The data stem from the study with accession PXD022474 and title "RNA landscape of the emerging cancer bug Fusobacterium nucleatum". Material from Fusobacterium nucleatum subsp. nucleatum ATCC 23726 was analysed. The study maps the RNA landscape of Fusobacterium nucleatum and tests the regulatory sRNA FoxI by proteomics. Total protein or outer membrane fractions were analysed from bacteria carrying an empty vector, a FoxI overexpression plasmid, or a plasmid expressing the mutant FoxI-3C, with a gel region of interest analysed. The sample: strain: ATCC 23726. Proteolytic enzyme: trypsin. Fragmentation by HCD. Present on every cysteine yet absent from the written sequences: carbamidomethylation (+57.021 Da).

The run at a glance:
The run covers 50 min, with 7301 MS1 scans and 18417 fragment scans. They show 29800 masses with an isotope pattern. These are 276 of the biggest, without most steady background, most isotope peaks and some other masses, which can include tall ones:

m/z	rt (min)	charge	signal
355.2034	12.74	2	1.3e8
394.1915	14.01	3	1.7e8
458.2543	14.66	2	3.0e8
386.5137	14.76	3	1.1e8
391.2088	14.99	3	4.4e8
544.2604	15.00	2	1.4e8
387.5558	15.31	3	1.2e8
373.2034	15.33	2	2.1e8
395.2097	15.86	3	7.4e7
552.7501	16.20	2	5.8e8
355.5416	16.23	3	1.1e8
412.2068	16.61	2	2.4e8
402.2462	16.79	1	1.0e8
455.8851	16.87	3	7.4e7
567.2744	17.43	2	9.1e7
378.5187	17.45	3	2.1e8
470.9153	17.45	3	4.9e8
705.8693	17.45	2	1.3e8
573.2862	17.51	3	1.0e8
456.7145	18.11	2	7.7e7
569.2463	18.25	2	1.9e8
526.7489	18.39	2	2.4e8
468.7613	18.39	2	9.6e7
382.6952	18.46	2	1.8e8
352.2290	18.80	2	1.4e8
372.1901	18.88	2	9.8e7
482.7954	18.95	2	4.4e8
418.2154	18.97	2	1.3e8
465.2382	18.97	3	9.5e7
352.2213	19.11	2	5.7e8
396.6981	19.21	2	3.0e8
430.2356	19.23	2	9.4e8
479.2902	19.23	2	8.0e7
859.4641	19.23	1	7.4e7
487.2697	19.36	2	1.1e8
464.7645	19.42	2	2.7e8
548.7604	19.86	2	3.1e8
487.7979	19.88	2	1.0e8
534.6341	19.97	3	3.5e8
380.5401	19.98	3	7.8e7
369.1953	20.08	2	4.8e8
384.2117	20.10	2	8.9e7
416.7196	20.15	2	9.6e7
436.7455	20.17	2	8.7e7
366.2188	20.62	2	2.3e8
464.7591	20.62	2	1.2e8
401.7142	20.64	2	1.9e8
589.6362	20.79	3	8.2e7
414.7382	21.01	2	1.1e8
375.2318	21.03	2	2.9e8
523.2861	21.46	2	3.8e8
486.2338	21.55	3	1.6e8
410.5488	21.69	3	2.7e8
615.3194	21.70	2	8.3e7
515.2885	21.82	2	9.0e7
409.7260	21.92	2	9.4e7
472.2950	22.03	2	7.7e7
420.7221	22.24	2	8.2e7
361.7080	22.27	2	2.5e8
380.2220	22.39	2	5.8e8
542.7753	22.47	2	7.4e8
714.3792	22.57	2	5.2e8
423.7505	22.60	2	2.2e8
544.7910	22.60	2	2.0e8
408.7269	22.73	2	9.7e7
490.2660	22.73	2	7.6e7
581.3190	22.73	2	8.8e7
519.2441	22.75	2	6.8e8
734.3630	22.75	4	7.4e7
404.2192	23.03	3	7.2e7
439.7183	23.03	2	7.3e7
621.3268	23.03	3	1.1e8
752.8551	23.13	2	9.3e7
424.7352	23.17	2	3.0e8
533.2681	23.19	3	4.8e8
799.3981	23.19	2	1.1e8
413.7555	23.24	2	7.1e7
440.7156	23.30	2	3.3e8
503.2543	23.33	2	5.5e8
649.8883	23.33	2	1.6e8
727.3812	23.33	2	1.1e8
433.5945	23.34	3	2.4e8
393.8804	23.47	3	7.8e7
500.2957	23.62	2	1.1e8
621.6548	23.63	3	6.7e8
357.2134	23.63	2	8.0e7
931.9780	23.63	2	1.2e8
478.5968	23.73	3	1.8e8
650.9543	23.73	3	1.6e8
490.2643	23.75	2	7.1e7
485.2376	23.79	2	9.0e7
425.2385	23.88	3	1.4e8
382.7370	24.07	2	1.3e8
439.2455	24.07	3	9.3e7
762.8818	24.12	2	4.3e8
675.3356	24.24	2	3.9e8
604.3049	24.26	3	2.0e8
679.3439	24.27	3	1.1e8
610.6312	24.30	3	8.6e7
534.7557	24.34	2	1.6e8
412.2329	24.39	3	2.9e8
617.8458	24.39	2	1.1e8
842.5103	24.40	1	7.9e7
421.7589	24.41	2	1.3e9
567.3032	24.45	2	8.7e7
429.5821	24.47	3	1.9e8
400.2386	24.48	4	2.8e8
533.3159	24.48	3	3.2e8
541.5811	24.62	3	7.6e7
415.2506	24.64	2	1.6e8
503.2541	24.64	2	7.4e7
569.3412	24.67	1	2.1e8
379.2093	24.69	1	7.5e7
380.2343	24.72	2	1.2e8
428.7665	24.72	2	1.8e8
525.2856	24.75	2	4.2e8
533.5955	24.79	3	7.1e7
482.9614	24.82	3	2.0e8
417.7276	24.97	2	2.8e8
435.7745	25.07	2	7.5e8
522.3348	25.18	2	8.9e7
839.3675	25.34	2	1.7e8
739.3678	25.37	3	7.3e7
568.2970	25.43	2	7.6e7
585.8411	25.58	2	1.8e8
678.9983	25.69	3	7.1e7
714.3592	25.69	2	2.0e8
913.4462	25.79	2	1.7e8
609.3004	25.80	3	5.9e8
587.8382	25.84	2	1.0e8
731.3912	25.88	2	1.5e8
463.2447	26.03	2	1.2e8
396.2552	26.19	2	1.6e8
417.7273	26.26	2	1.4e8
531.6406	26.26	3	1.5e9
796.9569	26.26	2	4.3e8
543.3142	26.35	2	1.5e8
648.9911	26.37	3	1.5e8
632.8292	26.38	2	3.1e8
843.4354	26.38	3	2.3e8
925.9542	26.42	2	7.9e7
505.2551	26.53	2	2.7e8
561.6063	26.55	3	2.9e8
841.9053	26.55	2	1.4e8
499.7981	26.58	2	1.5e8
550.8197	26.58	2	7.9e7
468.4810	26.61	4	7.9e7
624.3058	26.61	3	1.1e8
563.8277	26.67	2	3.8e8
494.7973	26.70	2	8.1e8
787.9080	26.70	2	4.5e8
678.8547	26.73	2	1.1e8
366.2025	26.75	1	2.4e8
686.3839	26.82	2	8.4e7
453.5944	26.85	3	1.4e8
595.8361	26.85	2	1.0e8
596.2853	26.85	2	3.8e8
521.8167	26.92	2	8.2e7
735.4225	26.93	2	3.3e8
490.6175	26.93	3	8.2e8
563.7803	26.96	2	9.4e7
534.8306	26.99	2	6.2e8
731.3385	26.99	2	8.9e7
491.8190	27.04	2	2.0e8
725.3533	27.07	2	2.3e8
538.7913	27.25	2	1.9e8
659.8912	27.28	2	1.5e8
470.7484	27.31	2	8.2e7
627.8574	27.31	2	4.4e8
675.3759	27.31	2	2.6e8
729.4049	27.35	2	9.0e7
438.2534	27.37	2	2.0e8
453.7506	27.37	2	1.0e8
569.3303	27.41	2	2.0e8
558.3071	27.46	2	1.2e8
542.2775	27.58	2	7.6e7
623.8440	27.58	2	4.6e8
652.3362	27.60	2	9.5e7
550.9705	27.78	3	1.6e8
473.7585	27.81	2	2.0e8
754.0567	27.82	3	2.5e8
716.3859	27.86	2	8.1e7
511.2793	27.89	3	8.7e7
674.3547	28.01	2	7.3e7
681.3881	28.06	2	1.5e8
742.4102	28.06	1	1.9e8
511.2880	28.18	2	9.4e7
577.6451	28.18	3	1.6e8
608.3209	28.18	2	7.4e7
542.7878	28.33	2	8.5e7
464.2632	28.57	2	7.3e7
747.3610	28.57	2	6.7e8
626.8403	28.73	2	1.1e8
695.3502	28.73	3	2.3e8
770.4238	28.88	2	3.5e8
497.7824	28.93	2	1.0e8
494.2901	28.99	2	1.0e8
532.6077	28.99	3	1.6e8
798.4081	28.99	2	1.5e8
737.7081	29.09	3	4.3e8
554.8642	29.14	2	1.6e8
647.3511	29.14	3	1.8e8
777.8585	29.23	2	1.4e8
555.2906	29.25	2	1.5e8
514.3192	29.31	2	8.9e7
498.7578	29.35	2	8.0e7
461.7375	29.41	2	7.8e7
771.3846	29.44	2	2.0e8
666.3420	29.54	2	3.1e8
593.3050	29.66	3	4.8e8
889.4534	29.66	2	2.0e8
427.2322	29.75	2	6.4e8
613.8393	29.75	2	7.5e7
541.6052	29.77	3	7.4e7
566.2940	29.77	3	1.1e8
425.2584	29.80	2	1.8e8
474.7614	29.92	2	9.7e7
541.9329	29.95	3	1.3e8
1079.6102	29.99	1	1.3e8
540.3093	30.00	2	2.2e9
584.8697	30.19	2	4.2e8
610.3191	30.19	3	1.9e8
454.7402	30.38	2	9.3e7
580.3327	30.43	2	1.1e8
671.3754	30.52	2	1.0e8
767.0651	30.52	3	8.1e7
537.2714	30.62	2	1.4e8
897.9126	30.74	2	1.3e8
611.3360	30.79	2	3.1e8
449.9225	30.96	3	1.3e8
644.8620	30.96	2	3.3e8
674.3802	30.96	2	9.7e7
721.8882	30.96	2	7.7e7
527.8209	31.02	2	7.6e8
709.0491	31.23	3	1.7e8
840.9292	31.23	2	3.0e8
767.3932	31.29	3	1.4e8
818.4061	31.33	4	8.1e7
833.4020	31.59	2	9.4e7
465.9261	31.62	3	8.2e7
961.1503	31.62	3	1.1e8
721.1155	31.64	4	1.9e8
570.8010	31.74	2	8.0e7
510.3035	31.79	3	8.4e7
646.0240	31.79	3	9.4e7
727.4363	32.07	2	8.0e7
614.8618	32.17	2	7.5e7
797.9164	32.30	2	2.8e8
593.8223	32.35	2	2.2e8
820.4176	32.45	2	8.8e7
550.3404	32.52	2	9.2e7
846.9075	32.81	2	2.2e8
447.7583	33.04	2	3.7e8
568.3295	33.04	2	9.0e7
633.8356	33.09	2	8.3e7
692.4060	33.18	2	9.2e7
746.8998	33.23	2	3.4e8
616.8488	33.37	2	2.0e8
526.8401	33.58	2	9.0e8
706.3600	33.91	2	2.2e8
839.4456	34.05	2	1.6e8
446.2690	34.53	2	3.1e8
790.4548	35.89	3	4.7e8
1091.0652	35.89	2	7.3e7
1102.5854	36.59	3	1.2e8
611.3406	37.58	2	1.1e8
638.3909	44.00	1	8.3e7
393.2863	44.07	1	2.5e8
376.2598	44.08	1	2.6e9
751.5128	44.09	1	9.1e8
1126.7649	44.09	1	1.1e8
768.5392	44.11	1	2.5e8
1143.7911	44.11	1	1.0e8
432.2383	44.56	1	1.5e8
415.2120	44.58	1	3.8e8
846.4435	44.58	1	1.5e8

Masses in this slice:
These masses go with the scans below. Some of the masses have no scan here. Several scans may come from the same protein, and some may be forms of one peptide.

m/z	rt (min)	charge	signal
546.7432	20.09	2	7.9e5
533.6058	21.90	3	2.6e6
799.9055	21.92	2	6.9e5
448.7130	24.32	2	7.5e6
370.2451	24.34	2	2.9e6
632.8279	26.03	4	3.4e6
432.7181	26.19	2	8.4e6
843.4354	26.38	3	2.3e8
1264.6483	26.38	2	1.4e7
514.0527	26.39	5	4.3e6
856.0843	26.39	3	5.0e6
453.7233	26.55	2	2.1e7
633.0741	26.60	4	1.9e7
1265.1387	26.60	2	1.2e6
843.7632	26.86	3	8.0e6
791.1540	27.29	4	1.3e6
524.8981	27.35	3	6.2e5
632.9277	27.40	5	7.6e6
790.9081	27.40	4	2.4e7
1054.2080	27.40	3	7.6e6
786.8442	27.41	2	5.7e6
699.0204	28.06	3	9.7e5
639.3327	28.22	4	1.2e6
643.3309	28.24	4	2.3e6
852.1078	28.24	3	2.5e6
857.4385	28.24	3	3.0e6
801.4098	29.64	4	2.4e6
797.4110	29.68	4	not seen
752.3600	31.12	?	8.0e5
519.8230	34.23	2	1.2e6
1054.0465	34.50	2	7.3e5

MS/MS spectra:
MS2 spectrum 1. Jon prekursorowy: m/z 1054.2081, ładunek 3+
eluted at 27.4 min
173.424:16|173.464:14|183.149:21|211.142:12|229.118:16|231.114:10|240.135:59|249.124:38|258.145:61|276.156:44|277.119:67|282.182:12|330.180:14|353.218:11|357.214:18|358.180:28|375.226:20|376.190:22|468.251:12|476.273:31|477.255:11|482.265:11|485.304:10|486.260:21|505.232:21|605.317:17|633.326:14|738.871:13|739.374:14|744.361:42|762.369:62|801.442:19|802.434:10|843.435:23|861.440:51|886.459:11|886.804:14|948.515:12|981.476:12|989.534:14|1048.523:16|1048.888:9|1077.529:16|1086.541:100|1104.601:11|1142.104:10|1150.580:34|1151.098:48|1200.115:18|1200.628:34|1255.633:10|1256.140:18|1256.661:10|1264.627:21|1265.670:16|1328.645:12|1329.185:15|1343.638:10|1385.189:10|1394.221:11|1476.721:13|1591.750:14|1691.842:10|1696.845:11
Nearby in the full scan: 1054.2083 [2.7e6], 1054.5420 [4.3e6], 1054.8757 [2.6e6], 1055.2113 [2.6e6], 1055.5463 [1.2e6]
Best hit: EFVEKEVKPIAAEVDENERFPVETVEK
Estimated confidence: firm
Fragment annotation:
* 276.156 = y2
* 375.226 = y3
* 476.273 = y4
* 605.317 = y5
* 801.442 = y7
* 948.515 = y8
* 1104.601 = y9
* 1476.721 = y12
* 738.871 = y12++
* 1591.750 = y13
* 981.476 = y17++
* 1086.541 = y19++
* 1150.580 = y20++
* 1200.115 = y21++
* 1264.627 = y22++
* 277.119 = b2
* 376.190 = b3
* 505.232 = b4
* 633.326 = b5
* 762.369 = b6
* 861.440 = b7
* 989.534 = b8
* 258.145 = y2-H2O
* 357.214 = y3-H2O
* 1077.529 = y19-H2O++
* 1255.633 = y22-H2O++
* 1256.140 = y22-NH3++
* 358.180 = b3-H2O
* 744.361 = b6-H2O
* 843.435 = b7-H2O
* 486.260 = b8-H2O++
* 1385.189 = b24-NH3++
* 249.124 = a2
* 1048.523 = precursor-NH3+++
* 229.118 = int. VE
* 282.182 = int. PIA
* 353.218 = int. PIAA
* 482.265 = int. PIAAE
* 739.374 = y12++ 13C

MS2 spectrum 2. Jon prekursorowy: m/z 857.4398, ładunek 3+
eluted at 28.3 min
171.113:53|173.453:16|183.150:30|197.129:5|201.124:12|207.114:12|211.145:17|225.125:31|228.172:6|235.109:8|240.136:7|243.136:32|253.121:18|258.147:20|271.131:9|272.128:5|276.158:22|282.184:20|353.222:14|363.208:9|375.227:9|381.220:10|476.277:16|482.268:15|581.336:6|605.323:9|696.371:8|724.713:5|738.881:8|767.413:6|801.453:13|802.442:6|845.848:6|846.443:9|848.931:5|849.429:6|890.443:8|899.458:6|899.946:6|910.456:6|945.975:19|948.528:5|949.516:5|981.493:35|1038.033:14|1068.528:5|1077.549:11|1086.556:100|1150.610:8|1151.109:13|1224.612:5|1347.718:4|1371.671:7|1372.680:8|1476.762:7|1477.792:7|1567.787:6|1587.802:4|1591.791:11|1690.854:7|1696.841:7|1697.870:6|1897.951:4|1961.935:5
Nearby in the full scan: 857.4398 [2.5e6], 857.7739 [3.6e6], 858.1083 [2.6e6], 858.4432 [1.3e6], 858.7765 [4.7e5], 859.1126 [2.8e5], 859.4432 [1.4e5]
Relative to scan 1, the neutral mass is about 590.30 Da lighter. Recurring here: scan 1's y3, y4, y5, y7, y8, y12++, y17++ and y19++. Shifted by that mass: that scan's b7 to 271.131 (b2 here).
Best hit: (+42.01)-EVKPIAAEVDENERFPVETVEK
Estimated confidence: fair
Fragment annotation:
* 276.158 = y2
* 375.227 = y3
* 476.277 = y4
* 605.323 = y5
* 801.453 = y7
* 948.528 = y8
* 1347.718 = y11
* 1476.762 = y12
* 738.881 = y12++
* 1591.791 = y13
* 1690.854 = y14
* 910.456 = y15++
* 945.975 = y16++
* 1961.935 = y17
* 981.493 = y17++
* 1038.033 = y18++
* 1086.556 = y19++
* 724.713 = y19+++
* 1150.610 = y20++
* 767.413 = y20+++
* 271.131 = b2
* 258.147 = y2-H2O
* 253.121 = b2-H2O
* 381.220 = b3-H2O
* 240.136 = b4-NH3++
* 1077.549 = b10-NH3
* 243.136 = a2
* 183.150 = int. PI-CO
* 197.129 = int. PV
* 201.124 = int. TV
* 211.145 = int. PI
* 228.172 = int. VK
* 272.128 = int. AAE
* 282.184 = int. PIA
* 353.222 = int. PIAA
* 482.268 = int. PIAAE
* 581.336 = int. PIAAEV
* 1151.109 = y20++ 13C

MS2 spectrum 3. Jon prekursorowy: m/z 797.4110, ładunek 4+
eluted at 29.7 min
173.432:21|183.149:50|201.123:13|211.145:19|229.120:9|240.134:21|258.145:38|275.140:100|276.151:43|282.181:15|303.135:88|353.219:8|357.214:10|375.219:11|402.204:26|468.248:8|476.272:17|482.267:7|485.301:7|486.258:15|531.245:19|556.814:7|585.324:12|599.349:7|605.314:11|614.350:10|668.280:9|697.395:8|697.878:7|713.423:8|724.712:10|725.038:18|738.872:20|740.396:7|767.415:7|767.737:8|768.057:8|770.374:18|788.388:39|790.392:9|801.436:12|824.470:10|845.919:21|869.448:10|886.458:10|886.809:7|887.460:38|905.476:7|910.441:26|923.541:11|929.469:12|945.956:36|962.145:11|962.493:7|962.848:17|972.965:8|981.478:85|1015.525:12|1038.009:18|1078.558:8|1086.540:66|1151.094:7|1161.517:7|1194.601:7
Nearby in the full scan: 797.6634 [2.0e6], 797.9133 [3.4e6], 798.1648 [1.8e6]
Against scan 1, this peptide measures about 26.01 Da heavier. Recurring here: that scan's y3, y4, y5, y7, y12++, y17++ and y19++. Moved by the same mass: that scan's b2 to 303.135, b3 to 402.204, b4 to 531.245, b6 to 788.388, b7 to 887.460.
Best hit: (+26.02)-EFVEKEVKPIAAEVDENERFPVETVEK
Estimated confidence: good
Fragment annotation:
* 375.219 = y3
* 476.272 = y4
* 605.314 = y5
* 801.436 = y7
* 738.872 = y12++
* 845.919 = y14++
* 910.441 = y15++
* 945.956 = y16++
* 981.478 = y17++
* 1038.009 = y18++
* 1086.540 = y19++
* 303.135 = b2
* 402.204 = b3
* 531.245 = b4
* 788.388 = b6
* 887.460 = b7
* 258.145 = y2-H2O
* 357.214 = y3-H2O
* 972.965 = y17-NH3++
* 770.374 = b6-H2O
* 869.448 = b7-H2O
* 740.396 = b13-NH3++
* 275.140 = a2
* 183.149 = int. PI-CO
* 201.123 = int. TV
* 211.145 = int. PI
* 229.120 = int. VE
* 282.181 = int. PIA
* 353.219 = int. PIAA
* 486.258 = int. VEKE

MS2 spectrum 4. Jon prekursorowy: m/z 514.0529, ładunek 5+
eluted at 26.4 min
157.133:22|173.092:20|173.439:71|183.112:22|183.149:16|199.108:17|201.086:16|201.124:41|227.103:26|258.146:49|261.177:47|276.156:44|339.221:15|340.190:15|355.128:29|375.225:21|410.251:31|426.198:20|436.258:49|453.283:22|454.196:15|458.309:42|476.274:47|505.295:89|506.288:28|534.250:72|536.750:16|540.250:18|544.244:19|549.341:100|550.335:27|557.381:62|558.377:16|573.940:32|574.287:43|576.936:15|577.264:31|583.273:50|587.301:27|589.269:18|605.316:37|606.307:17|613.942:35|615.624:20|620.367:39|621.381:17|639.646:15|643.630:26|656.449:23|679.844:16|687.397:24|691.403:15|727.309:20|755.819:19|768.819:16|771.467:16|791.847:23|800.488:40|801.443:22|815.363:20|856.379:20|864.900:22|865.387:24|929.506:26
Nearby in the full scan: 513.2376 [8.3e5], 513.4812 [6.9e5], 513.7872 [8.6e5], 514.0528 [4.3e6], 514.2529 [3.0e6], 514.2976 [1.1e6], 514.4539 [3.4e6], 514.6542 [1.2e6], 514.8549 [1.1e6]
Best hit: EVKPIAAEVDENERFPVETVEK plus a calcium ion in place of two protons (+37.947 Da), site not determined
Estimated confidence: tentative
Fragment annotation:
* 276.156 = y2
* 375.225 = y3
* 476.274 = y4
* 605.316 = y5
* 801.443 = y7
* 815.363 = y13++
* 864.900 = y14++
* 576.936 = y14+++
* 643.630 = y16+++
* 540.250 = b14+++
* 589.269 = b15+++
* 258.146 = y2-H2O
* 587.301 = y5-H2O
* 856.379 = y14-NH3++
* 340.190 = b3-NH3
* 436.258 = b4-H2O
* 549.341 = b5-H2O
* 620.367 = b6-H2O
* 691.403 = b7-H2O
* 536.750 = b10-H2O++
* 201.124 = a2

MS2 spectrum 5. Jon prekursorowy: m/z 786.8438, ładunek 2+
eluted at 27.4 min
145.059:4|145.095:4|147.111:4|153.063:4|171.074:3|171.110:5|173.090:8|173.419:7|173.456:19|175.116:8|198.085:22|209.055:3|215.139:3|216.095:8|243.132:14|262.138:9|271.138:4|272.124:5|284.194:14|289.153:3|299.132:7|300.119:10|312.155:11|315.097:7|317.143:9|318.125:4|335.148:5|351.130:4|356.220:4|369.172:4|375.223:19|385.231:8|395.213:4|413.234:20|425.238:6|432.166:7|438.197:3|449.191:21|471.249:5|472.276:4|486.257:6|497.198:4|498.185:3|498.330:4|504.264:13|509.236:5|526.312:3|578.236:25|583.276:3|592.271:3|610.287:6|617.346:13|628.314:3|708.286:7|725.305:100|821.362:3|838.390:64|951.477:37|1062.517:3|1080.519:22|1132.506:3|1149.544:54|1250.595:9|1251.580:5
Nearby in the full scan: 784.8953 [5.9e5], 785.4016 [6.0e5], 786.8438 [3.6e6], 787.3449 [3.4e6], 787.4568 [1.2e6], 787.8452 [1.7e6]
Best hit: GSSTCELIFENCR
Estimated confidence: firm
Fragment annotation:
* 175.116 = y1
* 335.148 = y2
* 449.191 = y3
* 578.236 = y4
* 725.305 = y5
* 838.390 = y6
* 951.477 = y7
* 1080.519 = y8
* 145.059 = b2
* 318.125 = y2-NH3
* 432.166 = y3-NH3
* 708.286 = y5-NH3
* 821.362 = y6-NH3
* 1062.517 = y8-H2O
* 356.220 = int. ELI

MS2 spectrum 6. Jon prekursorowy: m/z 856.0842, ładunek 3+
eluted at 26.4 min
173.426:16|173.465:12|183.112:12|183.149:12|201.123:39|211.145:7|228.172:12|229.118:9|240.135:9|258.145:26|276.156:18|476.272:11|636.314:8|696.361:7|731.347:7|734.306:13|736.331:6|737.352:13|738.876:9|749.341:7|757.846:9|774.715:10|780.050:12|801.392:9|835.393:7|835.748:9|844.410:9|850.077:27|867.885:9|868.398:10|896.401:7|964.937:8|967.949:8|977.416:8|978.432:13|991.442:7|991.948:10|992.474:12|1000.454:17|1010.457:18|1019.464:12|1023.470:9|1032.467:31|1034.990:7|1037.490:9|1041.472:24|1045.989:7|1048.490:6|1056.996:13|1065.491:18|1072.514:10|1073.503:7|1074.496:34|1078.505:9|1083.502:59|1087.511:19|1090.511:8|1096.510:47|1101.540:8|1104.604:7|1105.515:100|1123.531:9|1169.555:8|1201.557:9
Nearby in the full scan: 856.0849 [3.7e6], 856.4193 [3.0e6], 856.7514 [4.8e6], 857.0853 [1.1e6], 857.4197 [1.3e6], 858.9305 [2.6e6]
Best hit: EVKPIAAEVDENERFPVETVEK, carrying a calcium ion in place of two protons (+37.947 Da) at an undetermined site
Estimated confidence: tentative
Fragment annotation:
* 276.156 = y2
* 476.272 = y4
* 1104.604 = y9
* 738.876 = y12++
* 964.937 = y16++
* 1000.454 = y17++
* 1056.996 = y18++
* 1105.515 = y19++
* 737.352 = y19+++
* 1169.555 = y20++
* 780.050 = y20+++
* 229.118 = b2
* 1090.511 = b10
* 1045.989 = b18++
* 1096.510 = b19++
* 258.145 = y2-H2O
* 991.442 = y17-H2O++
* 991.948 = y17-NH3++
* 1048.490 = y18-NH3++
* 1072.514 = b10-H2O
* 1073.503 = b10-NH3
* 1201.557 = b11-H2O
* 1037.490 = b18-NH3++
* 1087.511 = b19-H2O++
* 201.123 = a2
* 850.077 = precursor-H2O+++
* 183.149 = int. PI-CO
* 211.145 = int. PI
* 228.172 = int. VK

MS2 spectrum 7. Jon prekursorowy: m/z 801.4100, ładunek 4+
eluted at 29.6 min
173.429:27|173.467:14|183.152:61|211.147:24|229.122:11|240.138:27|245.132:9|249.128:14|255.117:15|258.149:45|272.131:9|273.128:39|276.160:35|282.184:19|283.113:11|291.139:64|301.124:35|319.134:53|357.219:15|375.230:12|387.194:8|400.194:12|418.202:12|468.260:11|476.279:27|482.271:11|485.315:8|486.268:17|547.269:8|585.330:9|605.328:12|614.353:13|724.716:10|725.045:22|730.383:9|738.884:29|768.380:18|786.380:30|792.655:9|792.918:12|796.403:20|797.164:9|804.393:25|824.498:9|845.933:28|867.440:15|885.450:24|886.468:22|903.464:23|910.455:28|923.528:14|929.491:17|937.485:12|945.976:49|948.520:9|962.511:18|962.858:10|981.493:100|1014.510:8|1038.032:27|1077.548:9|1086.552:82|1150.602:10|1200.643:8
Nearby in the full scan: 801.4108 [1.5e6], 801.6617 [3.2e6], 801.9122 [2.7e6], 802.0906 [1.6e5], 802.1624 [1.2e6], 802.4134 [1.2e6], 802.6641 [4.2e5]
Against scan 1, this peptide measures about 42.01 Da heavier. Recurring here: scan 1's y3, y4, y5, y8, y12++, y17++, y19++ and y20++. Moved by the same mass: scan 1's b2 to 319.134, b3 to 418.202, b6 to 804.393, b7 to 903.464.
Best hit: (+42.01)-EFVEKEVKPIAAEVDENERFPVETVEK
Estimated confidence: fair
Fragment annotation:
* 276.160 = y2
* 375.230 = y3
* 476.279 = y4
* 605.328 = y5
* 948.520 = y8
* 738.884 = y12++
* 796.403 = y13++
* 845.933 = y14++
* 910.455 = y15++
* 945.976 = y16++
* 981.493 = y17++
* 1038.032 = y18++
* 1086.552 = y19++
* 724.716 = y19+++
* 1150.602 = y20++
* 319.134 = b2
* 418.202 = b3
* 804.393 = b6
* 903.464 = b7
* 258.149 = y2-H2O
* 357.219 = y3-H2O
* 1077.548 = y19-H2O++
* 301.124 = b2-H2O
* 400.194 = b3-H2O
* 786.380 = b6-H2O
* 885.450 = b7-H2O
* 291.139 = a2
* 797.164 = precursor-NH3++++
* 183.152 = int. PI-CO
* 211.147 = int. PI
* 229.122 = int. VE
* 245.132 = int. FP
* 272.131 = int. AAE
* 282.184 = int. PIA
* 387.194 = int. EKE
* 482.271 = int. PIAAE
* 485.315 = int. KEVK
* 486.268 = int. VEKE
* 547.269 = int. NERF
* 725.045 = y19+++ 13C

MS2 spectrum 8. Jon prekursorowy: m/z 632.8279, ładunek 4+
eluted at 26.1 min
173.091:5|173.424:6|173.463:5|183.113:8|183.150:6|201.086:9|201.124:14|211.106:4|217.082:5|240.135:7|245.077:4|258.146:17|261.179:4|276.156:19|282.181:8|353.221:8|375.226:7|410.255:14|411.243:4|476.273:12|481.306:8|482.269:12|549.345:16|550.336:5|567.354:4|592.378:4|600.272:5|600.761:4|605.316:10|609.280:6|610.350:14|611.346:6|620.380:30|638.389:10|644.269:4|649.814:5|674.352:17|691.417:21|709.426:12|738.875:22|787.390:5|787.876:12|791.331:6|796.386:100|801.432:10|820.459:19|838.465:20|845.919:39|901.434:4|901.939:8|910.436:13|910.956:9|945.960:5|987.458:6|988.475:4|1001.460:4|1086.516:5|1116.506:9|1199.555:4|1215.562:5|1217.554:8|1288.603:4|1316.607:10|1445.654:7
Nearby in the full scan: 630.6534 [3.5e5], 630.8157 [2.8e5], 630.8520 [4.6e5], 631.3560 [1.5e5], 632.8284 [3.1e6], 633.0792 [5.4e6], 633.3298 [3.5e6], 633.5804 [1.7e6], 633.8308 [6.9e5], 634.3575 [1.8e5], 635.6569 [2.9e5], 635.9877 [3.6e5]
Relative to scan 1, this peptide measures about 632.32 Da lighter. The peaks in common include scan 1's y2, y3, y4, y5, y7 and y12++.
Best hit: EVKPIAAEVDENERFPVETVEK
Estimated confidence: firm
Fragment annotation:
* 276.156 = y2
* 375.226 = y3
* 476.273 = y4
* 605.316 = y5
* 801.432 = y7
* 674.352 = y11++
* 738.875 = y12++
* 796.386 = y13++
* 845.919 = y14++
* 910.436 = y15++
* 945.960 = y16++
* 567.354 = b5
* 638.389 = b6
* 709.426 = b7
* 838.465 = b8
* 258.146 = y2-H2O
* 787.876 = y13-NH3++
* 901.434 = y15-H2O++
* 211.106 = b2-H2O
* 549.345 = b5-H2O
* 620.380 = b6-H2O
* 691.417 = b7-H2O
* 820.459 = b8-H2O
* 201.124 = a2
* 173.091 = int. AE-CO
* 201.086 = int. AE
* 217.082 = int. DE-CO
* 245.077 = int. DE
* 282.181 = int. PIA
* 353.221 = int. PIAA
* 901.939 = y15-H2O++ 13C

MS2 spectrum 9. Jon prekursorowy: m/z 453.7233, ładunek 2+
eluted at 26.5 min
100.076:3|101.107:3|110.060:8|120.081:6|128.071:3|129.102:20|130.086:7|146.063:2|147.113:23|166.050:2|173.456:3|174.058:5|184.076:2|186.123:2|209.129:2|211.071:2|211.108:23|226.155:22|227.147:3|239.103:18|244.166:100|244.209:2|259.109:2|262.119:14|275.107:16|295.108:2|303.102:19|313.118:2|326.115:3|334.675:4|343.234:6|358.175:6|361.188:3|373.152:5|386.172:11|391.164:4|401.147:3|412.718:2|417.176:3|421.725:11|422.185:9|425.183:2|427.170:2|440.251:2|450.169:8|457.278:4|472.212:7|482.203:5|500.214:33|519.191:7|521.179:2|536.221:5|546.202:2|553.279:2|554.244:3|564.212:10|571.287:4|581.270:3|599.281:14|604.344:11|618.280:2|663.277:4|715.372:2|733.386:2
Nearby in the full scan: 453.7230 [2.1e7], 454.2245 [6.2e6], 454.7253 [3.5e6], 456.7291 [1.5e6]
Best hit: (+42.01)-MEFNVPK
Estimated confidence: firm
Fragment annotation:
* 147.113 = y1
* 244.166 = y2
* 343.234 = y3
* 457.278 = y4
* 604.344 = y5
* 733.386 = y6
* 174.058 = b1
* 303.102 = b2
* 450.169 = b3
* 564.212 = b4
* 663.277 = b5
* 129.102 = y1-H2O
* 130.086 = y1-NH3
* 226.155 = y2-H2O
* 440.251 = y4-NH3
* 715.372 = y6-H2O
* 546.202 = b4-H2O
* 146.063 = a1
* 275.107 = a2
* 536.221 = a4
* 262.119 = int. FN
* 361.188 = int. FNV
* 373.152 = int. EFN-H2O
* 391.164 = int. EFN
* 101.107 = K immonium
* 120.081 = F immonium

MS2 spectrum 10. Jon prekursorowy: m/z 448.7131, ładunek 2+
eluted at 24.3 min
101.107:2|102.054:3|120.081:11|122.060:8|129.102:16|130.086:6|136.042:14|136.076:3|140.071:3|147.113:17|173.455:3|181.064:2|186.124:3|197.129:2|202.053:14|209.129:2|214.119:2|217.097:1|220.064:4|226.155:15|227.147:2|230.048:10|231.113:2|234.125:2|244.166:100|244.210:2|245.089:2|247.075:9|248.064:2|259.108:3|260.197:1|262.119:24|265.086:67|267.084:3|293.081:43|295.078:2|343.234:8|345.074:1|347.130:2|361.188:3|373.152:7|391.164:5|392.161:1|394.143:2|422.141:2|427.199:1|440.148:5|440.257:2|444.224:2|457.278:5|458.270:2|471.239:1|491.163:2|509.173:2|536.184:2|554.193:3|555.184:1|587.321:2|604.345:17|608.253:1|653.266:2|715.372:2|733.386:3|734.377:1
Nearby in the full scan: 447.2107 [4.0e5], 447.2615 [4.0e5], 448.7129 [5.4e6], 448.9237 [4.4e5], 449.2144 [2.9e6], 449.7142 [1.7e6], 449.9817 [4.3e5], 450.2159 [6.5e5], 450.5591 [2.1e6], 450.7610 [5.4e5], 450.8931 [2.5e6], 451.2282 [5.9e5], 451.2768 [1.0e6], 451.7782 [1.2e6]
Against scan 9, this peptide measures about 10.02 Da lighter. The peaks in common include scan 9's y1, y2, y3, y4, y5 and y6. Moved by the same mass: that scan's b2 to 293.081, b3 to 440.148, b4 to 554.193, b5 to 653.266.
Best hit: M(+31.99)EFNVPK
Estimated confidence: good
Fragment annotation:
* 147.113 = y1
* 244.166 = y2
* 343.234 = y3
* 457.278 = y4
* 604.345 = y5
* 733.386 = y6
* 293.081 = b2
* 440.148 = b3
* 554.193 = b4
* 653.266 = b5
* 129.102 = y1-H2O
* 130.086 = y1-NH3
* 226.155 = y2-H2O
* 587.321 = y5-NH3
* 715.372 = y6-H2O
* 422.141 = b3-H2O
* 536.184 = b4-H2O
* 136.042 = a1
* 265.086 = a2
* 186.124 = int. NV-CO
* 197.129 = int. VP
* 214.119 = int. NV
* 234.125 = int. FN-CO
* 262.119 = int. FN
* 361.188 = int. FNV
* 373.152 = int. EFN-H2O
* 391.164 = int. EFN
* 101.107 = K immonium
* 102.054 = E immonium
* 120.081 = F immonium

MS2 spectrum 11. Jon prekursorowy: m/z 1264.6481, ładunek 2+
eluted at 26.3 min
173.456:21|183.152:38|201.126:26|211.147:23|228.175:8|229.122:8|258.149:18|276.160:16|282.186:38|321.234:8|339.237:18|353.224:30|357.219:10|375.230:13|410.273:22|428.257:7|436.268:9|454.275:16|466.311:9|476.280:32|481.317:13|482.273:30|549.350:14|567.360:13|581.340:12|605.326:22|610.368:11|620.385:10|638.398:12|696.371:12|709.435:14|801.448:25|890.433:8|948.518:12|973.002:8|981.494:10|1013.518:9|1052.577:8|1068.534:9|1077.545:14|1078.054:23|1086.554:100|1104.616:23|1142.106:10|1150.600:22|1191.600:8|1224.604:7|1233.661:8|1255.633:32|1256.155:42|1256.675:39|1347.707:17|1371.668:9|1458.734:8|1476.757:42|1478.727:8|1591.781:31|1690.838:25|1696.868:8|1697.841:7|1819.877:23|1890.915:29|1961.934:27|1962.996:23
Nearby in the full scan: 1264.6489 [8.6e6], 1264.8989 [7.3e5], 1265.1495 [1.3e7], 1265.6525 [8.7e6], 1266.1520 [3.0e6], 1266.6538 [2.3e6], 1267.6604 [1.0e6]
The same neutral mass as scan 8, in a different charge state and at about the same time. The peaks in common include that scan's b5, b6, b7, y2, y3, y4, y5 and y7.
Best hit: EVKPIAAEVDENERFPVETVEK
Estimated confidence: firm
Fragment annotation:
* 276.160 = y2
* 375.230 = y3
* 476.280 = y4
* 605.326 = y5
* 801.448 = y7
* 948.518 = y8
* 1104.616 = y9
* 1233.661 = y10
* 1347.707 = y11
* 1476.757 = y12
* 1591.781 = y13
* 1690.838 = y14
* 1819.877 = y15
* 1890.915 = y16
* 981.494 = y17++
* 1086.554 = y19++
* 1150.600 = y20++
* 229.122 = b2
* 357.219 = b3
* 454.275 = b4
* 567.360 = b5
* 638.398 = b6
* 709.435 = b7
* 1052.577 = b10
* 1077.545 = b19++
* 1191.600 = b21++
* 258.149 = y2-H2O
* 1458.734 = y12-H2O
* 1078.054 = y19-NH3++
* 1142.106 = y20-NH3++
* 436.268 = b4-H2O
* 549.350 = b5-H2O
* 620.385 = b6-H2O
* 1068.534 = b19-H2O++
* 201.126 = a2
* 1256.155 = precursor-NH3++
* 183.152 = int. PI-CO
* 211.147 = int. PI
* 228.175 = int. VK
* 282.186 = int. PIA
* 353.224 = int. PIAA
* 581.340 = int. PIAAEV

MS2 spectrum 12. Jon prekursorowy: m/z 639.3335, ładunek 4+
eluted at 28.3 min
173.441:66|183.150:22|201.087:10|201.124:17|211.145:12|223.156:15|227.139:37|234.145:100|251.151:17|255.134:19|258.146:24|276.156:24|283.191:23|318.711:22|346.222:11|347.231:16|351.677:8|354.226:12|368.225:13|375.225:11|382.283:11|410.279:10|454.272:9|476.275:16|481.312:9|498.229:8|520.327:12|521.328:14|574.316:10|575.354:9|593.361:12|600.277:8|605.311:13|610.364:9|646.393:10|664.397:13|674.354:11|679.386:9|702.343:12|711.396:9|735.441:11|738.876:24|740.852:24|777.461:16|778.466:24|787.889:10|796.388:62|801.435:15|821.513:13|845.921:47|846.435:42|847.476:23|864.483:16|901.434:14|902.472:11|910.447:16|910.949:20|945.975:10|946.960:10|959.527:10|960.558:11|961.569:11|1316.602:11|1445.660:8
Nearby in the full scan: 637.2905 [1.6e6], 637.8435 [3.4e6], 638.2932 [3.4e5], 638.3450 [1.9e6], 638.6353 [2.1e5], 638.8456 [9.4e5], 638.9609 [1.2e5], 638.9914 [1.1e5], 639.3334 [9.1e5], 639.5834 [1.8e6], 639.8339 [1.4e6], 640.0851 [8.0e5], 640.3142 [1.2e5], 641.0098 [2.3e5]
Against scan 8, this peptide measures about 26.02 Da heavier. Recurring here: that scan's y5, y7, y11++, y12++, y13++, y14++, y15++ and y16++. Moved by the same mass: scan 8's b6 to 664.397, b7 to 735.441, b8 to 864.483.
Best hit: (+26.02)-EVKPIAAEVDENERFPVETVEK
Estimated confidence: fair
Fragment annotation:
* 276.156 = y2
* 375.225 = y3
* 476.275 = y4
* 605.311 = y5
* 801.435 = y7
* 674.354 = y11++
* 738.876 = y12++
* 796.388 = y13++
* 845.921 = y14++
* 910.447 = y15++
* 945.975 = y16++
* 255.134 = b2
* 593.361 = b5
* 664.397 = b6
* 735.441 = b7
* 368.225 = b7++
* 864.483 = b8
* 258.146 = y2-H2O
* 901.434 = y15-H2O++
* 575.354 = b5-H2O
* 646.393 = b6-H2O
* 227.139 = a2
* 410.279 = int. KPIA
* 910.949 = y15++ 13C

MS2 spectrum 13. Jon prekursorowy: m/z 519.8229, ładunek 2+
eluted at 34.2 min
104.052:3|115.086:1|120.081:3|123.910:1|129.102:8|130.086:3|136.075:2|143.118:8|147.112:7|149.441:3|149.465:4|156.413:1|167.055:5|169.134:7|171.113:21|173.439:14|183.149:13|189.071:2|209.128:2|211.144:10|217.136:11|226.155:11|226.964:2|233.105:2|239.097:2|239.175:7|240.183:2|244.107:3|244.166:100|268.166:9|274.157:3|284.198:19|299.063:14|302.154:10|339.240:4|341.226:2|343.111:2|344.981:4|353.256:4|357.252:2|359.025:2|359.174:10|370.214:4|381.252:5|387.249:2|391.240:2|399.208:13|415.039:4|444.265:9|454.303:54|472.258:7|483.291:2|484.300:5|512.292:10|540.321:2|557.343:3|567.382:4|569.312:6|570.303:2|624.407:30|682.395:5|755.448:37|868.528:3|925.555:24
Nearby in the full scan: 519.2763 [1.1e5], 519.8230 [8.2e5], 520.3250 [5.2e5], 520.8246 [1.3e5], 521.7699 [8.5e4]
Best hit: IGIMGIPIPK
Estimated confidence: firm
Fragment annotation:
* 147.112 = y1
* 244.166 = y2
* 357.252 = y3
* 454.303 = y4
* 567.382 = y5
* 624.407 = y6
* 755.448 = y7
* 868.528 = y8
* 925.555 = y9
* 171.113 = b2
* 284.198 = b3
* 472.258 = b5
* 682.395 = b7
* 129.102 = y1-H2O
* 130.086 = y1-NH3
* 226.155 = y2-H2O
* 339.240 = y3-H2O
* 143.118 = a2
* 444.265 = a5
* 183.149 = int. IP-CO
* 189.071 = int. MG
* 211.144 = int. IP
* 268.166 = int. GIP
* 302.154 = int. GIM
* 359.174 = int. GIMG
* 381.252 = int. GIPI
* 399.208 = int. MGIP
* 104.052 = M immonium

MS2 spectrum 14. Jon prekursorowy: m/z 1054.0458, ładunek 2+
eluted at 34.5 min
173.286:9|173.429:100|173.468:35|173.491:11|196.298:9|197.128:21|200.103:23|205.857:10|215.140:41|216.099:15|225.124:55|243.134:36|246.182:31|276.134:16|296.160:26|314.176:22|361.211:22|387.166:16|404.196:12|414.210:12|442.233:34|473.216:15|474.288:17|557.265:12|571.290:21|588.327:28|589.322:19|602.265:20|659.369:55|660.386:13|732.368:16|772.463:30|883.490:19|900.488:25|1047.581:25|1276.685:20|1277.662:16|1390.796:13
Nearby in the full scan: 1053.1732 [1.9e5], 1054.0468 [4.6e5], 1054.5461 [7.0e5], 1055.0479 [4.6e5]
Best hit: (+27.99)-TLAQFQNTQFQIANLDVK
Estimated confidence: good
Fragment annotation:
* 246.182 = y2
* 361.211 = y3
* 474.288 = y4
* 588.327 = y5
* 659.369 = y6
* 772.463 = y7
* 1047.581 = y9
* 1276.685 = y11
* 243.134 = b2
* 314.176 = b3
* 442.233 = b4
* 883.490 = y8-NH3
* 225.124 = b2-H2O
* 296.160 = b3-H2O
* 571.290 = b5-H2O
* 215.140 = a2
* 200.103 = int. AQ
* 216.099 = int. NT
* 276.134 = int. QF
* 404.196 = int. QFQ

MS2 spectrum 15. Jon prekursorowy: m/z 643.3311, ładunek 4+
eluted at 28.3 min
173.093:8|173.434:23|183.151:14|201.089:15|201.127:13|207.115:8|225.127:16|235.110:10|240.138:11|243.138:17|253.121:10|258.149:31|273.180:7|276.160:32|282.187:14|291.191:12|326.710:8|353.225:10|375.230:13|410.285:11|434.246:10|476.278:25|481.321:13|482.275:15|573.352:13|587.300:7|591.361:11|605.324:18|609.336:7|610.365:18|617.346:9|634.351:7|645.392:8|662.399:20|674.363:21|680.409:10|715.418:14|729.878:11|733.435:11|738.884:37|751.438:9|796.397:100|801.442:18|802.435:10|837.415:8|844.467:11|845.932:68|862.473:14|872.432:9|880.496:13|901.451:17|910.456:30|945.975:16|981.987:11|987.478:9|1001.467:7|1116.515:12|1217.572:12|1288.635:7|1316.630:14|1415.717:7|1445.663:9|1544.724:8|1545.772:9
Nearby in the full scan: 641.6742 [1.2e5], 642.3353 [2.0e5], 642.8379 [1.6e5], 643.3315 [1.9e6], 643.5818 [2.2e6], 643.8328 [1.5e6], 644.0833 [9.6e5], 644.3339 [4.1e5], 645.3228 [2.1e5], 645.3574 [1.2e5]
Best hit: (+42.01)-EVKPIAAEVDENERFPVETVEK
Estimated confidence: speculative
Fragment annotation:
* 276.160 = y2
* 375.230 = y3
* 476.278 = y4
* 605.324 = y5
* 801.442 = y7
* 674.363 = y11++
* 738.884 = y12++
* 796.397 = y13++
* 845.932 = y14++
* 910.456 = y15++
* 945.975 = y16++
* 680.409 = b6
* 880.496 = b8
* 258.149 = y2-H2O
* 729.878 = y12-H2O++
* 837.415 = y14-NH3++
* 901.451 = y15-H2O++
* 253.121 = b2-H2O
* 591.361 = b5-H2O
* 662.399 = b6-H2O
* 733.435 = b7-H2O
* 862.473 = b8-H2O
* 243.138 = a2
* 173.093 = int. AE-CO
* 201.089 = int. AE
* 201.127 = int. TV
* 282.187 = int. PIA
* 353.225 = int. PIAA
* 410.285 = int. KPIA

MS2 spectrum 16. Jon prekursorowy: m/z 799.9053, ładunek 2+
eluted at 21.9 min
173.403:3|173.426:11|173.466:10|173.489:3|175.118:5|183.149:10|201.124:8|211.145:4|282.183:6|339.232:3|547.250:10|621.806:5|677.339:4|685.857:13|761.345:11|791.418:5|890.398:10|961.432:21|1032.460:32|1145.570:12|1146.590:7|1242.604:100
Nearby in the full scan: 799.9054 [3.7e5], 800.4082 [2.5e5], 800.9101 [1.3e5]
Compared with scan 11, this peptide measures about 929.49 Da lighter. Shifted by that mass, divided by the ion's charge: that scan's y14 to 761.345 (y6 here), y15 to 890.398 (y7 here), y16 to 961.432 (y8 here), y19++ to 621.806 (y11++ here), y20++ to 685.857 (y12++ here).
Best hit: EVKPIAAEVDENER
Estimated confidence: firm
Fragment annotation:
* 175.118 = y1
* 547.250 = y4
* 761.345 = y6
* 890.398 = y7
* 961.432 = y8
* 1032.460 = y9
* 1145.570 = y10
* 1242.604 = y11
* 621.806 = y11++
* 685.857 = y12++
* 677.339 = y12-NH3++
* 201.124 = a2
* 183.149 = int. PI-CO
* 211.145 = int. PI
* 282.183 = int. PIA

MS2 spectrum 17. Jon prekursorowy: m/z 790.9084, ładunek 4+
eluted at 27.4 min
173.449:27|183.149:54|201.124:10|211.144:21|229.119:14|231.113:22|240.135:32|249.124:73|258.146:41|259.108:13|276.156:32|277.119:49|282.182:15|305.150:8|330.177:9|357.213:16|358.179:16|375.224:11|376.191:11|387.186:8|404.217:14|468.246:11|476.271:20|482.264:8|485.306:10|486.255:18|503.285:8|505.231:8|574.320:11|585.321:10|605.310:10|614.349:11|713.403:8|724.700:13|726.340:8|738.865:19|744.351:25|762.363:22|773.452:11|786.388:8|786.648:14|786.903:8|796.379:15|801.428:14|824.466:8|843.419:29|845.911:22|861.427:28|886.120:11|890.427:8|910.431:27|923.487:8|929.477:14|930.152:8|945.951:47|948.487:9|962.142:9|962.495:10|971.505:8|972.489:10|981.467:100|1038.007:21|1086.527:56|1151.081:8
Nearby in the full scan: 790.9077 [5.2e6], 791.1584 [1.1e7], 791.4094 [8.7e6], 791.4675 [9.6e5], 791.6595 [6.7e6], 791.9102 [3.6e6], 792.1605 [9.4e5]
Same neutral mass as scan 1, at another charge and at about the same time. The peaks in common include that scan's y2, y3, y4, y5, y7, y12++, y17++ and y19++.
Best hit: EFVEKEVKPIAAEVDENERFPVETVEK
Estimated confidence: firm
Fragment annotation:
* 276.156 = y2
* 375.224 = y3
* 476.271 = y4
* 605.310 = y5
* 801.428 = y7
* 948.487 = y8
* 738.865 = y12++
* 796.379 = y13++
* 845.911 = y14++
* 910.431 = y15++
* 945.951 = y16++
* 981.467 = y17++
* 1038.007 = y18++
* 1086.527 = y19++
* 724.700 = y19+++
* 843.419 = y22+++
* 886.120 = y23+++
* 277.119 = b2
* 376.191 = b3
* 505.231 = b4
* 762.363 = b6
* 861.427 = b7
* 929.477 = b24+++
* 962.495 = b25+++
* 258.146 = y2-H2O
* 357.213 = y3-H2O
* 259.108 = b2-H2O
* 358.179 = b3-H2O
* 744.351 = b6-H2O
* 971.505 = b8-H2O
* 972.489 = b8-NH3
* 486.255 = b8-H2O++
* 249.124 = a2
* 786.388 = precursor-H2O++++
* 786.648 = precursor-NH3++++
* 183.149 = int. PI-CO
* 211.144 = int. PI
* 229.119 = int. VE
* 387.186 = int. EKE
* 485.306 = int. KEVK
* 786.903 = precursor-NH3++++ 13C

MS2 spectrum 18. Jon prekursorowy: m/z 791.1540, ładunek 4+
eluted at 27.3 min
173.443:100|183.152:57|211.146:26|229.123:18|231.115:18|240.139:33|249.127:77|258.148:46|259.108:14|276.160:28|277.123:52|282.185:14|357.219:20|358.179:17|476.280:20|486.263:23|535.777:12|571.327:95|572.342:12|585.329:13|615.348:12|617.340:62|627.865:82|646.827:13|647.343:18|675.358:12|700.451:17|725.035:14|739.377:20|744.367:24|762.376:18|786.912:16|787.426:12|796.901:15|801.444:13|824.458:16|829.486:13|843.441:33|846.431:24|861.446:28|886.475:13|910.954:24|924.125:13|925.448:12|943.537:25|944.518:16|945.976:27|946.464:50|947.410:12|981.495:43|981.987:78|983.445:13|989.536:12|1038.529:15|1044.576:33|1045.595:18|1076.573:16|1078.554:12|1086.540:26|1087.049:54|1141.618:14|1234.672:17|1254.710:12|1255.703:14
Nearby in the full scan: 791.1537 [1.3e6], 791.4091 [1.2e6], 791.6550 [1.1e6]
Compared with scan 17, this peptide measures about 0.98 Da heavier. The peaks in common include scan 17's b2, b6, b7, y2, y4 and y7. Moved by the same mass, divided by the ion's charge: that scan's y19+++ to 725.035.
Best hit: EFVEKEVKPIAAEVDEN(+0.98)ERFPVETVEK
Estimated confidence: good
Fragment annotation:
* 276.160 = y2
* 476.280 = y4
* 801.444 = y7
* 617.340 = y10++
* 739.377 = y12++
* 796.901 = y13++
* 846.431 = y14++
* 910.954 = y15++
* 946.464 = y16++
* 981.987 = y17++
* 1038.529 = y18++
* 1087.049 = y19++
* 725.035 = y19+++
* 886.475 = y23+++
* 277.123 = b2
* 762.376 = b6
* 861.446 = b7
* 989.536 = b8
* 258.148 = y2-H2O
* 357.219 = y3-H2O
* 1078.554 = y19-NH3++
* 259.108 = b2-H2O
* 358.179 = b3-H2O
* 744.367 = b6-H2O
* 843.441 = b7-H2O
* 486.263 = b8-H2O++
* 249.127 = a2
* 786.912 = precursor-NH3++++
* 282.185 = int. PIA

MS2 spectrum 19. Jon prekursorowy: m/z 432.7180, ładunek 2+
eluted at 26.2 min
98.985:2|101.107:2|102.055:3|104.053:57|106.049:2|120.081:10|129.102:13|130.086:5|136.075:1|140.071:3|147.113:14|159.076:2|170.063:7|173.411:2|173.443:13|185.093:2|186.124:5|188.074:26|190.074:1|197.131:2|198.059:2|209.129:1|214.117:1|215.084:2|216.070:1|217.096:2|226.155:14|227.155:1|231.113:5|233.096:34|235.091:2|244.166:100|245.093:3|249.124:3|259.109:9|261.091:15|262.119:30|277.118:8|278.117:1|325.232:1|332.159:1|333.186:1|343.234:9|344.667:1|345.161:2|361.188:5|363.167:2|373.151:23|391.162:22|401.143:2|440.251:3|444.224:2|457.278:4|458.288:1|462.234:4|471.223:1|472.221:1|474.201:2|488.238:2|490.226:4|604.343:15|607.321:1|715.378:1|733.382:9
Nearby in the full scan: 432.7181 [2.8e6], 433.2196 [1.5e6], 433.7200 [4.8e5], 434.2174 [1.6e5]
Relative to scan 10, this peptide measures about 31.99 Da lighter. Recurring here: that scan's y1, y2, y3, y4, y5 and y6. Moved by the same mass: that scan's b2 to 261.091.
Best hit: MEFNVPK
Estimated confidence: firm
Fragment annotation:
* 147.113 = y1
* 244.166 = y2
* 343.234 = y3
* 457.278 = y4
* 604.343 = y5
* 733.382 = y6
* 261.091 = b2
* 129.102 = y1-H2O
* 130.086 = y1-NH3
* 226.155 = y2-H2O
* 440.251 = y4-NH3
* 715.378 = y6-H2O
* 233.096 = a2
* 186.124 = int. NV-CO
* 214.117 = int. NV
* 249.124 = int. EF-CO
* 259.109 = int. EF-H2O
* 262.119 = int. FN
* 277.118 = int. EF
* 361.188 = int. FNV
* 373.151 = int. EFN-H2O
* 391.162 = int. EFN
* 490.226 = int. EFNV
* 101.107 = K immonium
* 102.055 = E immonium
* 104.053 = M immonium
* 120.081 = F immonium

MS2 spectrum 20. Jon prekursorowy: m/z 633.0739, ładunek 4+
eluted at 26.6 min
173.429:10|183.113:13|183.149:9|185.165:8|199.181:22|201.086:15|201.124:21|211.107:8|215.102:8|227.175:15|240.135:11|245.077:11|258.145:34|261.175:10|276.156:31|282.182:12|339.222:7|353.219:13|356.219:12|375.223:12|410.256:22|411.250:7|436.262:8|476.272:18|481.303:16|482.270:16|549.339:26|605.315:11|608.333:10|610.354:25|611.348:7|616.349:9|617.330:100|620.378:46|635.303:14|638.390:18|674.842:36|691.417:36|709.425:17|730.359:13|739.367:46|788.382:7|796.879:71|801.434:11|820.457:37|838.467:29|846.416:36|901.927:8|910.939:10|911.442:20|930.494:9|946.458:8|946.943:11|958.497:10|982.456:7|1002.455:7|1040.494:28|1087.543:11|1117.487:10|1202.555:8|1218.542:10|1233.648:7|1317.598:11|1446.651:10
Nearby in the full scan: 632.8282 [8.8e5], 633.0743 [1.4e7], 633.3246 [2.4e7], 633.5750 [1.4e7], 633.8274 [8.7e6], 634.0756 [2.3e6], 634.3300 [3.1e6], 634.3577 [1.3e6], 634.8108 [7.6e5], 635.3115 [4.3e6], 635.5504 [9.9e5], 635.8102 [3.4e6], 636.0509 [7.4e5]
Relative to scan 8, the neutral mass is about 0.98 Da heavier. Recurring here: scan 8's b6, b7, b8, y2, y3, y4, y5 and y7. Shifted by that mass, divided by the ion's charge: scan 8's y11++ to 674.842, y12++ to 739.367, y13++ to 796.879, y14++ to 846.416, y15++ to 910.939.
Best hit: EVKPIAAEVDEN(+0.98)ERFPVETVEK
Estimated confidence: firm
Fragment annotation:
* 276.156 = y2
* 375.223 = y3
* 476.272 = y4
* 605.315 = y5
* 801.434 = y7
* 1233.648 = y10
* 617.330 = y10++
* 674.842 = y11++
* 739.367 = y12++
* 796.879 = y13++
* 846.416 = y14++
* 910.939 = y15++
* 946.458 = y16++
* 638.390 = b6
* 709.425 = b7
* 838.467 = b8
* 258.145 = y2-H2O
* 930.494 = y8-H2O
* 730.359 = y12-H2O++
* 901.927 = y15-H2O++
* 211.107 = b2-H2O
* 436.262 = b4-H2O
* 549.339 = b5-H2O
* 620.378 = b6-H2O
* 691.417 = b7-H2O
* 820.457 = b8-H2O
* 201.124 = a2
* 201.086 = int. AE
* 215.102 = int. VD
* 245.077 = int. DE
* 282.182 = int. PIA
* 353.219 = int. PIAA
* 911.442 = y15++ 13C

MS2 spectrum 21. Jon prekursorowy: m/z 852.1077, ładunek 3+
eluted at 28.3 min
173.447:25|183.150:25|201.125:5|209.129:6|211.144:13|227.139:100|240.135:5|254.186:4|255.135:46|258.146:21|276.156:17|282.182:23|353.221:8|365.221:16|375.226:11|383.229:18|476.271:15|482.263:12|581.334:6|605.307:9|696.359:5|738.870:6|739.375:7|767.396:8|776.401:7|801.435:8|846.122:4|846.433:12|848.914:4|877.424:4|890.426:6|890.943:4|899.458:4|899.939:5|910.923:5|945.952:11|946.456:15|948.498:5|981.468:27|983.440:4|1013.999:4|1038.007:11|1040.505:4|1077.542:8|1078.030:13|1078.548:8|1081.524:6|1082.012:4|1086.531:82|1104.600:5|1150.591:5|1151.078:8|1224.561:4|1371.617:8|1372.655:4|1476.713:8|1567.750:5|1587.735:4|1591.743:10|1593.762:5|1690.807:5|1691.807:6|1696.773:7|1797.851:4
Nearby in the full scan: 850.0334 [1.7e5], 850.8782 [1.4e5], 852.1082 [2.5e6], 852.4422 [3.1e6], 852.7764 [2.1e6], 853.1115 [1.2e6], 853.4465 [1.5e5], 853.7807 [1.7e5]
Compared with scan 8, the neutral mass is about 26.02 Da heavier. Recurring here: that scan's y2, y3, y4, y5, y7, y12++ and y16++.
Best hit: (+26.02)-EVKPIAAEVDENERFPVETVEK
Estimated confidence: good
Fragment annotation:
* 276.156 = y2
* 375.226 = y3
* 476.271 = y4
* 605.307 = y5
* 801.435 = y7
* 948.498 = y8
* 1104.600 = y9
* 1476.713 = y12
* 738.870 = y12++
* 1591.743 = y13
* 1690.807 = y14
* 945.952 = y16++
* 981.468 = y17++
* 1038.007 = y18++
* 1086.531 = y19++
* 1150.591 = y20++
* 767.396 = y20+++
* 255.135 = b2
* 383.229 = b3
* 877.424 = b15++
* 258.146 = y2-H2O
* 1077.542 = y19-H2O++
* 1078.030 = y19-NH3++
* 365.221 = b3-H2O
* 1081.524 = b19-H2O++
* 1082.012 = b19-NH3++
* 227.139 = a2
* 846.433 = precursor-NH3+++
* 183.150 = int. PI-CO
* 211.144 = int. PI
* 282.182 = int. PIA
* 739.375 = y12++ 13C
* 946.456 = y16++ 13C
* 1691.807 = y14 13C

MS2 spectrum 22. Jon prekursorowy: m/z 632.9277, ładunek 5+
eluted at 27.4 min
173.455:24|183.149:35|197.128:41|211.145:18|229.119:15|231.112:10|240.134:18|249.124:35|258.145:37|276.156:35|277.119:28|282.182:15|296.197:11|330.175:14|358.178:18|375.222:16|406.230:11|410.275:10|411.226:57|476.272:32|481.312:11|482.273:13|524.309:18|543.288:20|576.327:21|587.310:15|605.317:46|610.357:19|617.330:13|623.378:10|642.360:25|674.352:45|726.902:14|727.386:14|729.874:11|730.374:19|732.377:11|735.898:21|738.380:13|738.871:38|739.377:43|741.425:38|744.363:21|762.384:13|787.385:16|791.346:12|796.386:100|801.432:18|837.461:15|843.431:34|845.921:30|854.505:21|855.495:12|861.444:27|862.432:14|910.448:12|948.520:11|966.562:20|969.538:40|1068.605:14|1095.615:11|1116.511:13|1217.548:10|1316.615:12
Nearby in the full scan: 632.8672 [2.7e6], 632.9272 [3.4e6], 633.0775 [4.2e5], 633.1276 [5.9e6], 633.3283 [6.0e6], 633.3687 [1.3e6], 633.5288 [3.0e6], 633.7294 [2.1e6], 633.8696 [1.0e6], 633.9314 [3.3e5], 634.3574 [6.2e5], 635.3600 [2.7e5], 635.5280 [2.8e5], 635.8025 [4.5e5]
Same neutral mass as scan 1, in a different charge state and at about the same time. Shared peaks include scan 1's b2, b7, y2, y3, y4, y5, y7 and y12++.
Best hit: EFVEKEVKPIAAEVDENERFPVETVEK
Estimated confidence: firm
Fragment annotation:
* 276.156 = y2
* 375.222 = y3
* 476.272 = y4
* 605.317 = y5
* 801.432 = y7
* 617.330 = y10++
* 674.352 = y11++
* 738.871 = y12++
* 796.386 = y13++
* 845.921 = y14++
* 910.448 = y15++
* 843.431 = y22+++
* 277.119 = b2
* 861.444 = b7
* 735.898 = b13++
* 738.380 = b19+++
* 258.145 = y2-H2O
* 587.310 = y5-H2O
* 729.874 = y12-H2O++
* 358.178 = b3-H2O
* 744.363 = b6-H2O
* 727.386 = b13-NH3++
* 249.124 = a2
* 183.149 = int. PI-CO
* 197.128 = int. PV
* 211.145 = int. PI
* 229.119 = int. VE
* 282.182 = int. PIA
* 410.275 = int. KPIA
* 730.374 = y12-H2O++ 13C
* 739.377 = y12++ 13C

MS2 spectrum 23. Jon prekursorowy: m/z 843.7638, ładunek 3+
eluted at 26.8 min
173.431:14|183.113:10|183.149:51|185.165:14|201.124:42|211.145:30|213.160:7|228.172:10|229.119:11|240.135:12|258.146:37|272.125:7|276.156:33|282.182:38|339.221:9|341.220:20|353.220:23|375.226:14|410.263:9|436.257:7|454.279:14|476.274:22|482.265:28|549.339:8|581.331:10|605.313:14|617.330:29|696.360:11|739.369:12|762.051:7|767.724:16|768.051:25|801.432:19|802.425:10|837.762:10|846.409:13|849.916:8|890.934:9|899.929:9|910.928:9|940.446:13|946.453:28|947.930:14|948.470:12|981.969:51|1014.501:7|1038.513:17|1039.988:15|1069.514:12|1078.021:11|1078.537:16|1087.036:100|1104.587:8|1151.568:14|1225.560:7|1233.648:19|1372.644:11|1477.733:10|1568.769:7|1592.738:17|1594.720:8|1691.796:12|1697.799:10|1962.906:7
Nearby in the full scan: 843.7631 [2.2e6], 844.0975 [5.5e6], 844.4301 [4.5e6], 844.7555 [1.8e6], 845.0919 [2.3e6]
Same neutral mass as scan 20, in a different charge state and at about the same time. Recurring here: that scan's y5, y7, y10, y10++, y12++, y14++, y15++ and y16++.
Best hit: EVKPIAAEVDEN(+0.98)ERFPVETVEK
Estimated confidence: firm
Fragment annotation:
* 276.156 = y2
* 375.226 = y3
* 476.274 = y4
* 605.313 = y5
* 801.432 = y7
* 1104.587 = y9
* 1233.648 = y10
* 617.330 = y10++
* 1477.733 = y12
* 739.369 = y12++
* 1592.738 = y13
* 1691.796 = y14
* 846.409 = y14++
* 910.928 = y15++
* 946.453 = y16++
* 1962.906 = y17
* 981.969 = y17++
* 1038.513 = y18++
* 1087.036 = y19++
* 767.724 = y20+++
* 229.119 = b2
* 1078.021 = b19++
* 258.146 = y2-H2O
* 1078.537 = y19-NH3++
* 436.257 = b4-H2O
* 549.339 = b5-H2O
* 1069.514 = b19-NH3++
* 201.124 = a2
* 837.762 = precursor-H2O+++
* 183.149 = int. PI-CO
* 211.145 = int. PI
* 228.172 = int. VK
* 272.125 = int. AAE
* 282.182 = int. PIA
* 353.220 = int. PIAA
* 581.331 = int. PIAAEV

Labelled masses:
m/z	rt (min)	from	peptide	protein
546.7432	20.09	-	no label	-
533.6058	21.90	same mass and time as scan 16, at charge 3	EVKPIAAEVDENER	bcd2
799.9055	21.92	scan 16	EVKPIAAEVDENER	bcd2
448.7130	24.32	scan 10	M(+31.99)EFNVPK	bcd2
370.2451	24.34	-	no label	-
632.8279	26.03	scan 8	EVKPIAAEVDENERFPVETVEK	bcd2
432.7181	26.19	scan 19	MEFNVPK	bcd2
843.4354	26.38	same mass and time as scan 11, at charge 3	EVKPIAAEVDENERFPVETVEK	bcd2
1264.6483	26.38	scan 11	EVKPIAAEVDENERFPVETVEK	bcd2
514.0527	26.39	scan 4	EVKPIAAEVDENERFPVETVEK plus a calcium ion in place of two protons (+37.947 Da), site not determined (only a guess)	bcd2, if the peptide is right
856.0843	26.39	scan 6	EVKPIAAEVDENERFPVETVEK with a calcium ion in place of two protons (+37.947 Da); the site is not settled (only a guess)	bcd2, if the peptide is right
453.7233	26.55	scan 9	(+42.01)-MEFNVPK	bcd2
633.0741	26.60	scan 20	EVKPIAAEVDEN(+0.98)ERFPVETVEK	bcd2
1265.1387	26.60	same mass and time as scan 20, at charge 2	EVKPIAAEVDEN(+0.98)ERFPVETVEK	bcd2
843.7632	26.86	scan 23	EVKPIAAEVDEN(+0.98)ERFPVETVEK	bcd2
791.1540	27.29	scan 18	EFVEKEVKPIAAEVDEN(+0.98)ERFPVETVEK	bcd2
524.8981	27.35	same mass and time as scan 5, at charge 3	GSSTCELIFENCR	a variant or close relative of bcd2
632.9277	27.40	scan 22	EFVEKEVKPIAAEVDENERFPVETVEK	bcd2
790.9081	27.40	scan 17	EFVEKEVKPIAAEVDENERFPVETVEK	bcd2
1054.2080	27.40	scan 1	EFVEKEVKPIAAEVDENERFPVETVEK	bcd2
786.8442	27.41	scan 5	GSSTCELIFENCR	a variant or close relative of bcd2
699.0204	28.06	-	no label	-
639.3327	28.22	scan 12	(+26.02)-EVKPIAAEVDENERFPVETVEK (uncertain)	bcd2, if the peptide is right
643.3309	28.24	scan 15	(+42.01)-EVKPIAAEVDENERFPVETVEK (only a guess)	bcd2, if the peptide is right
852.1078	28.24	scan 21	(+26.02)-EVKPIAAEVDENERFPVETVEK	bcd2
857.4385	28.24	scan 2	(+42.01)-EVKPIAAEVDENERFPVETVEK (uncertain)	bcd2, if the peptide is right
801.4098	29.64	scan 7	(+42.01)-EFVEKEVKPIAAEVDENERFPVETVEK (uncertain)	bcd2, if the peptide is right
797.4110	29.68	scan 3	(+26.02)-EFVEKEVKPIAAEVDENERFPVETVEK	bcd2
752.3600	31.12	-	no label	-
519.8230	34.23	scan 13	IGIMGIPIPK	bcd2
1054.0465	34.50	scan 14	(+27.99)-TLAQFQNTQFQIANLDVK	a variant or close relative of bcd2

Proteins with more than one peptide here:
- Scans 1, 3, 5, 8, 9, 10, 11, 13, 14, 16, 17, 18, 19, 20, 21, 22 and 23: 7 peptides of Acyl-CoA dehydrogenase, C-terminal domain protein (bcd2, D5RDU9) or of its close relatives. Scans 2, 4, 6, 7, 12 and 15 may belong here too.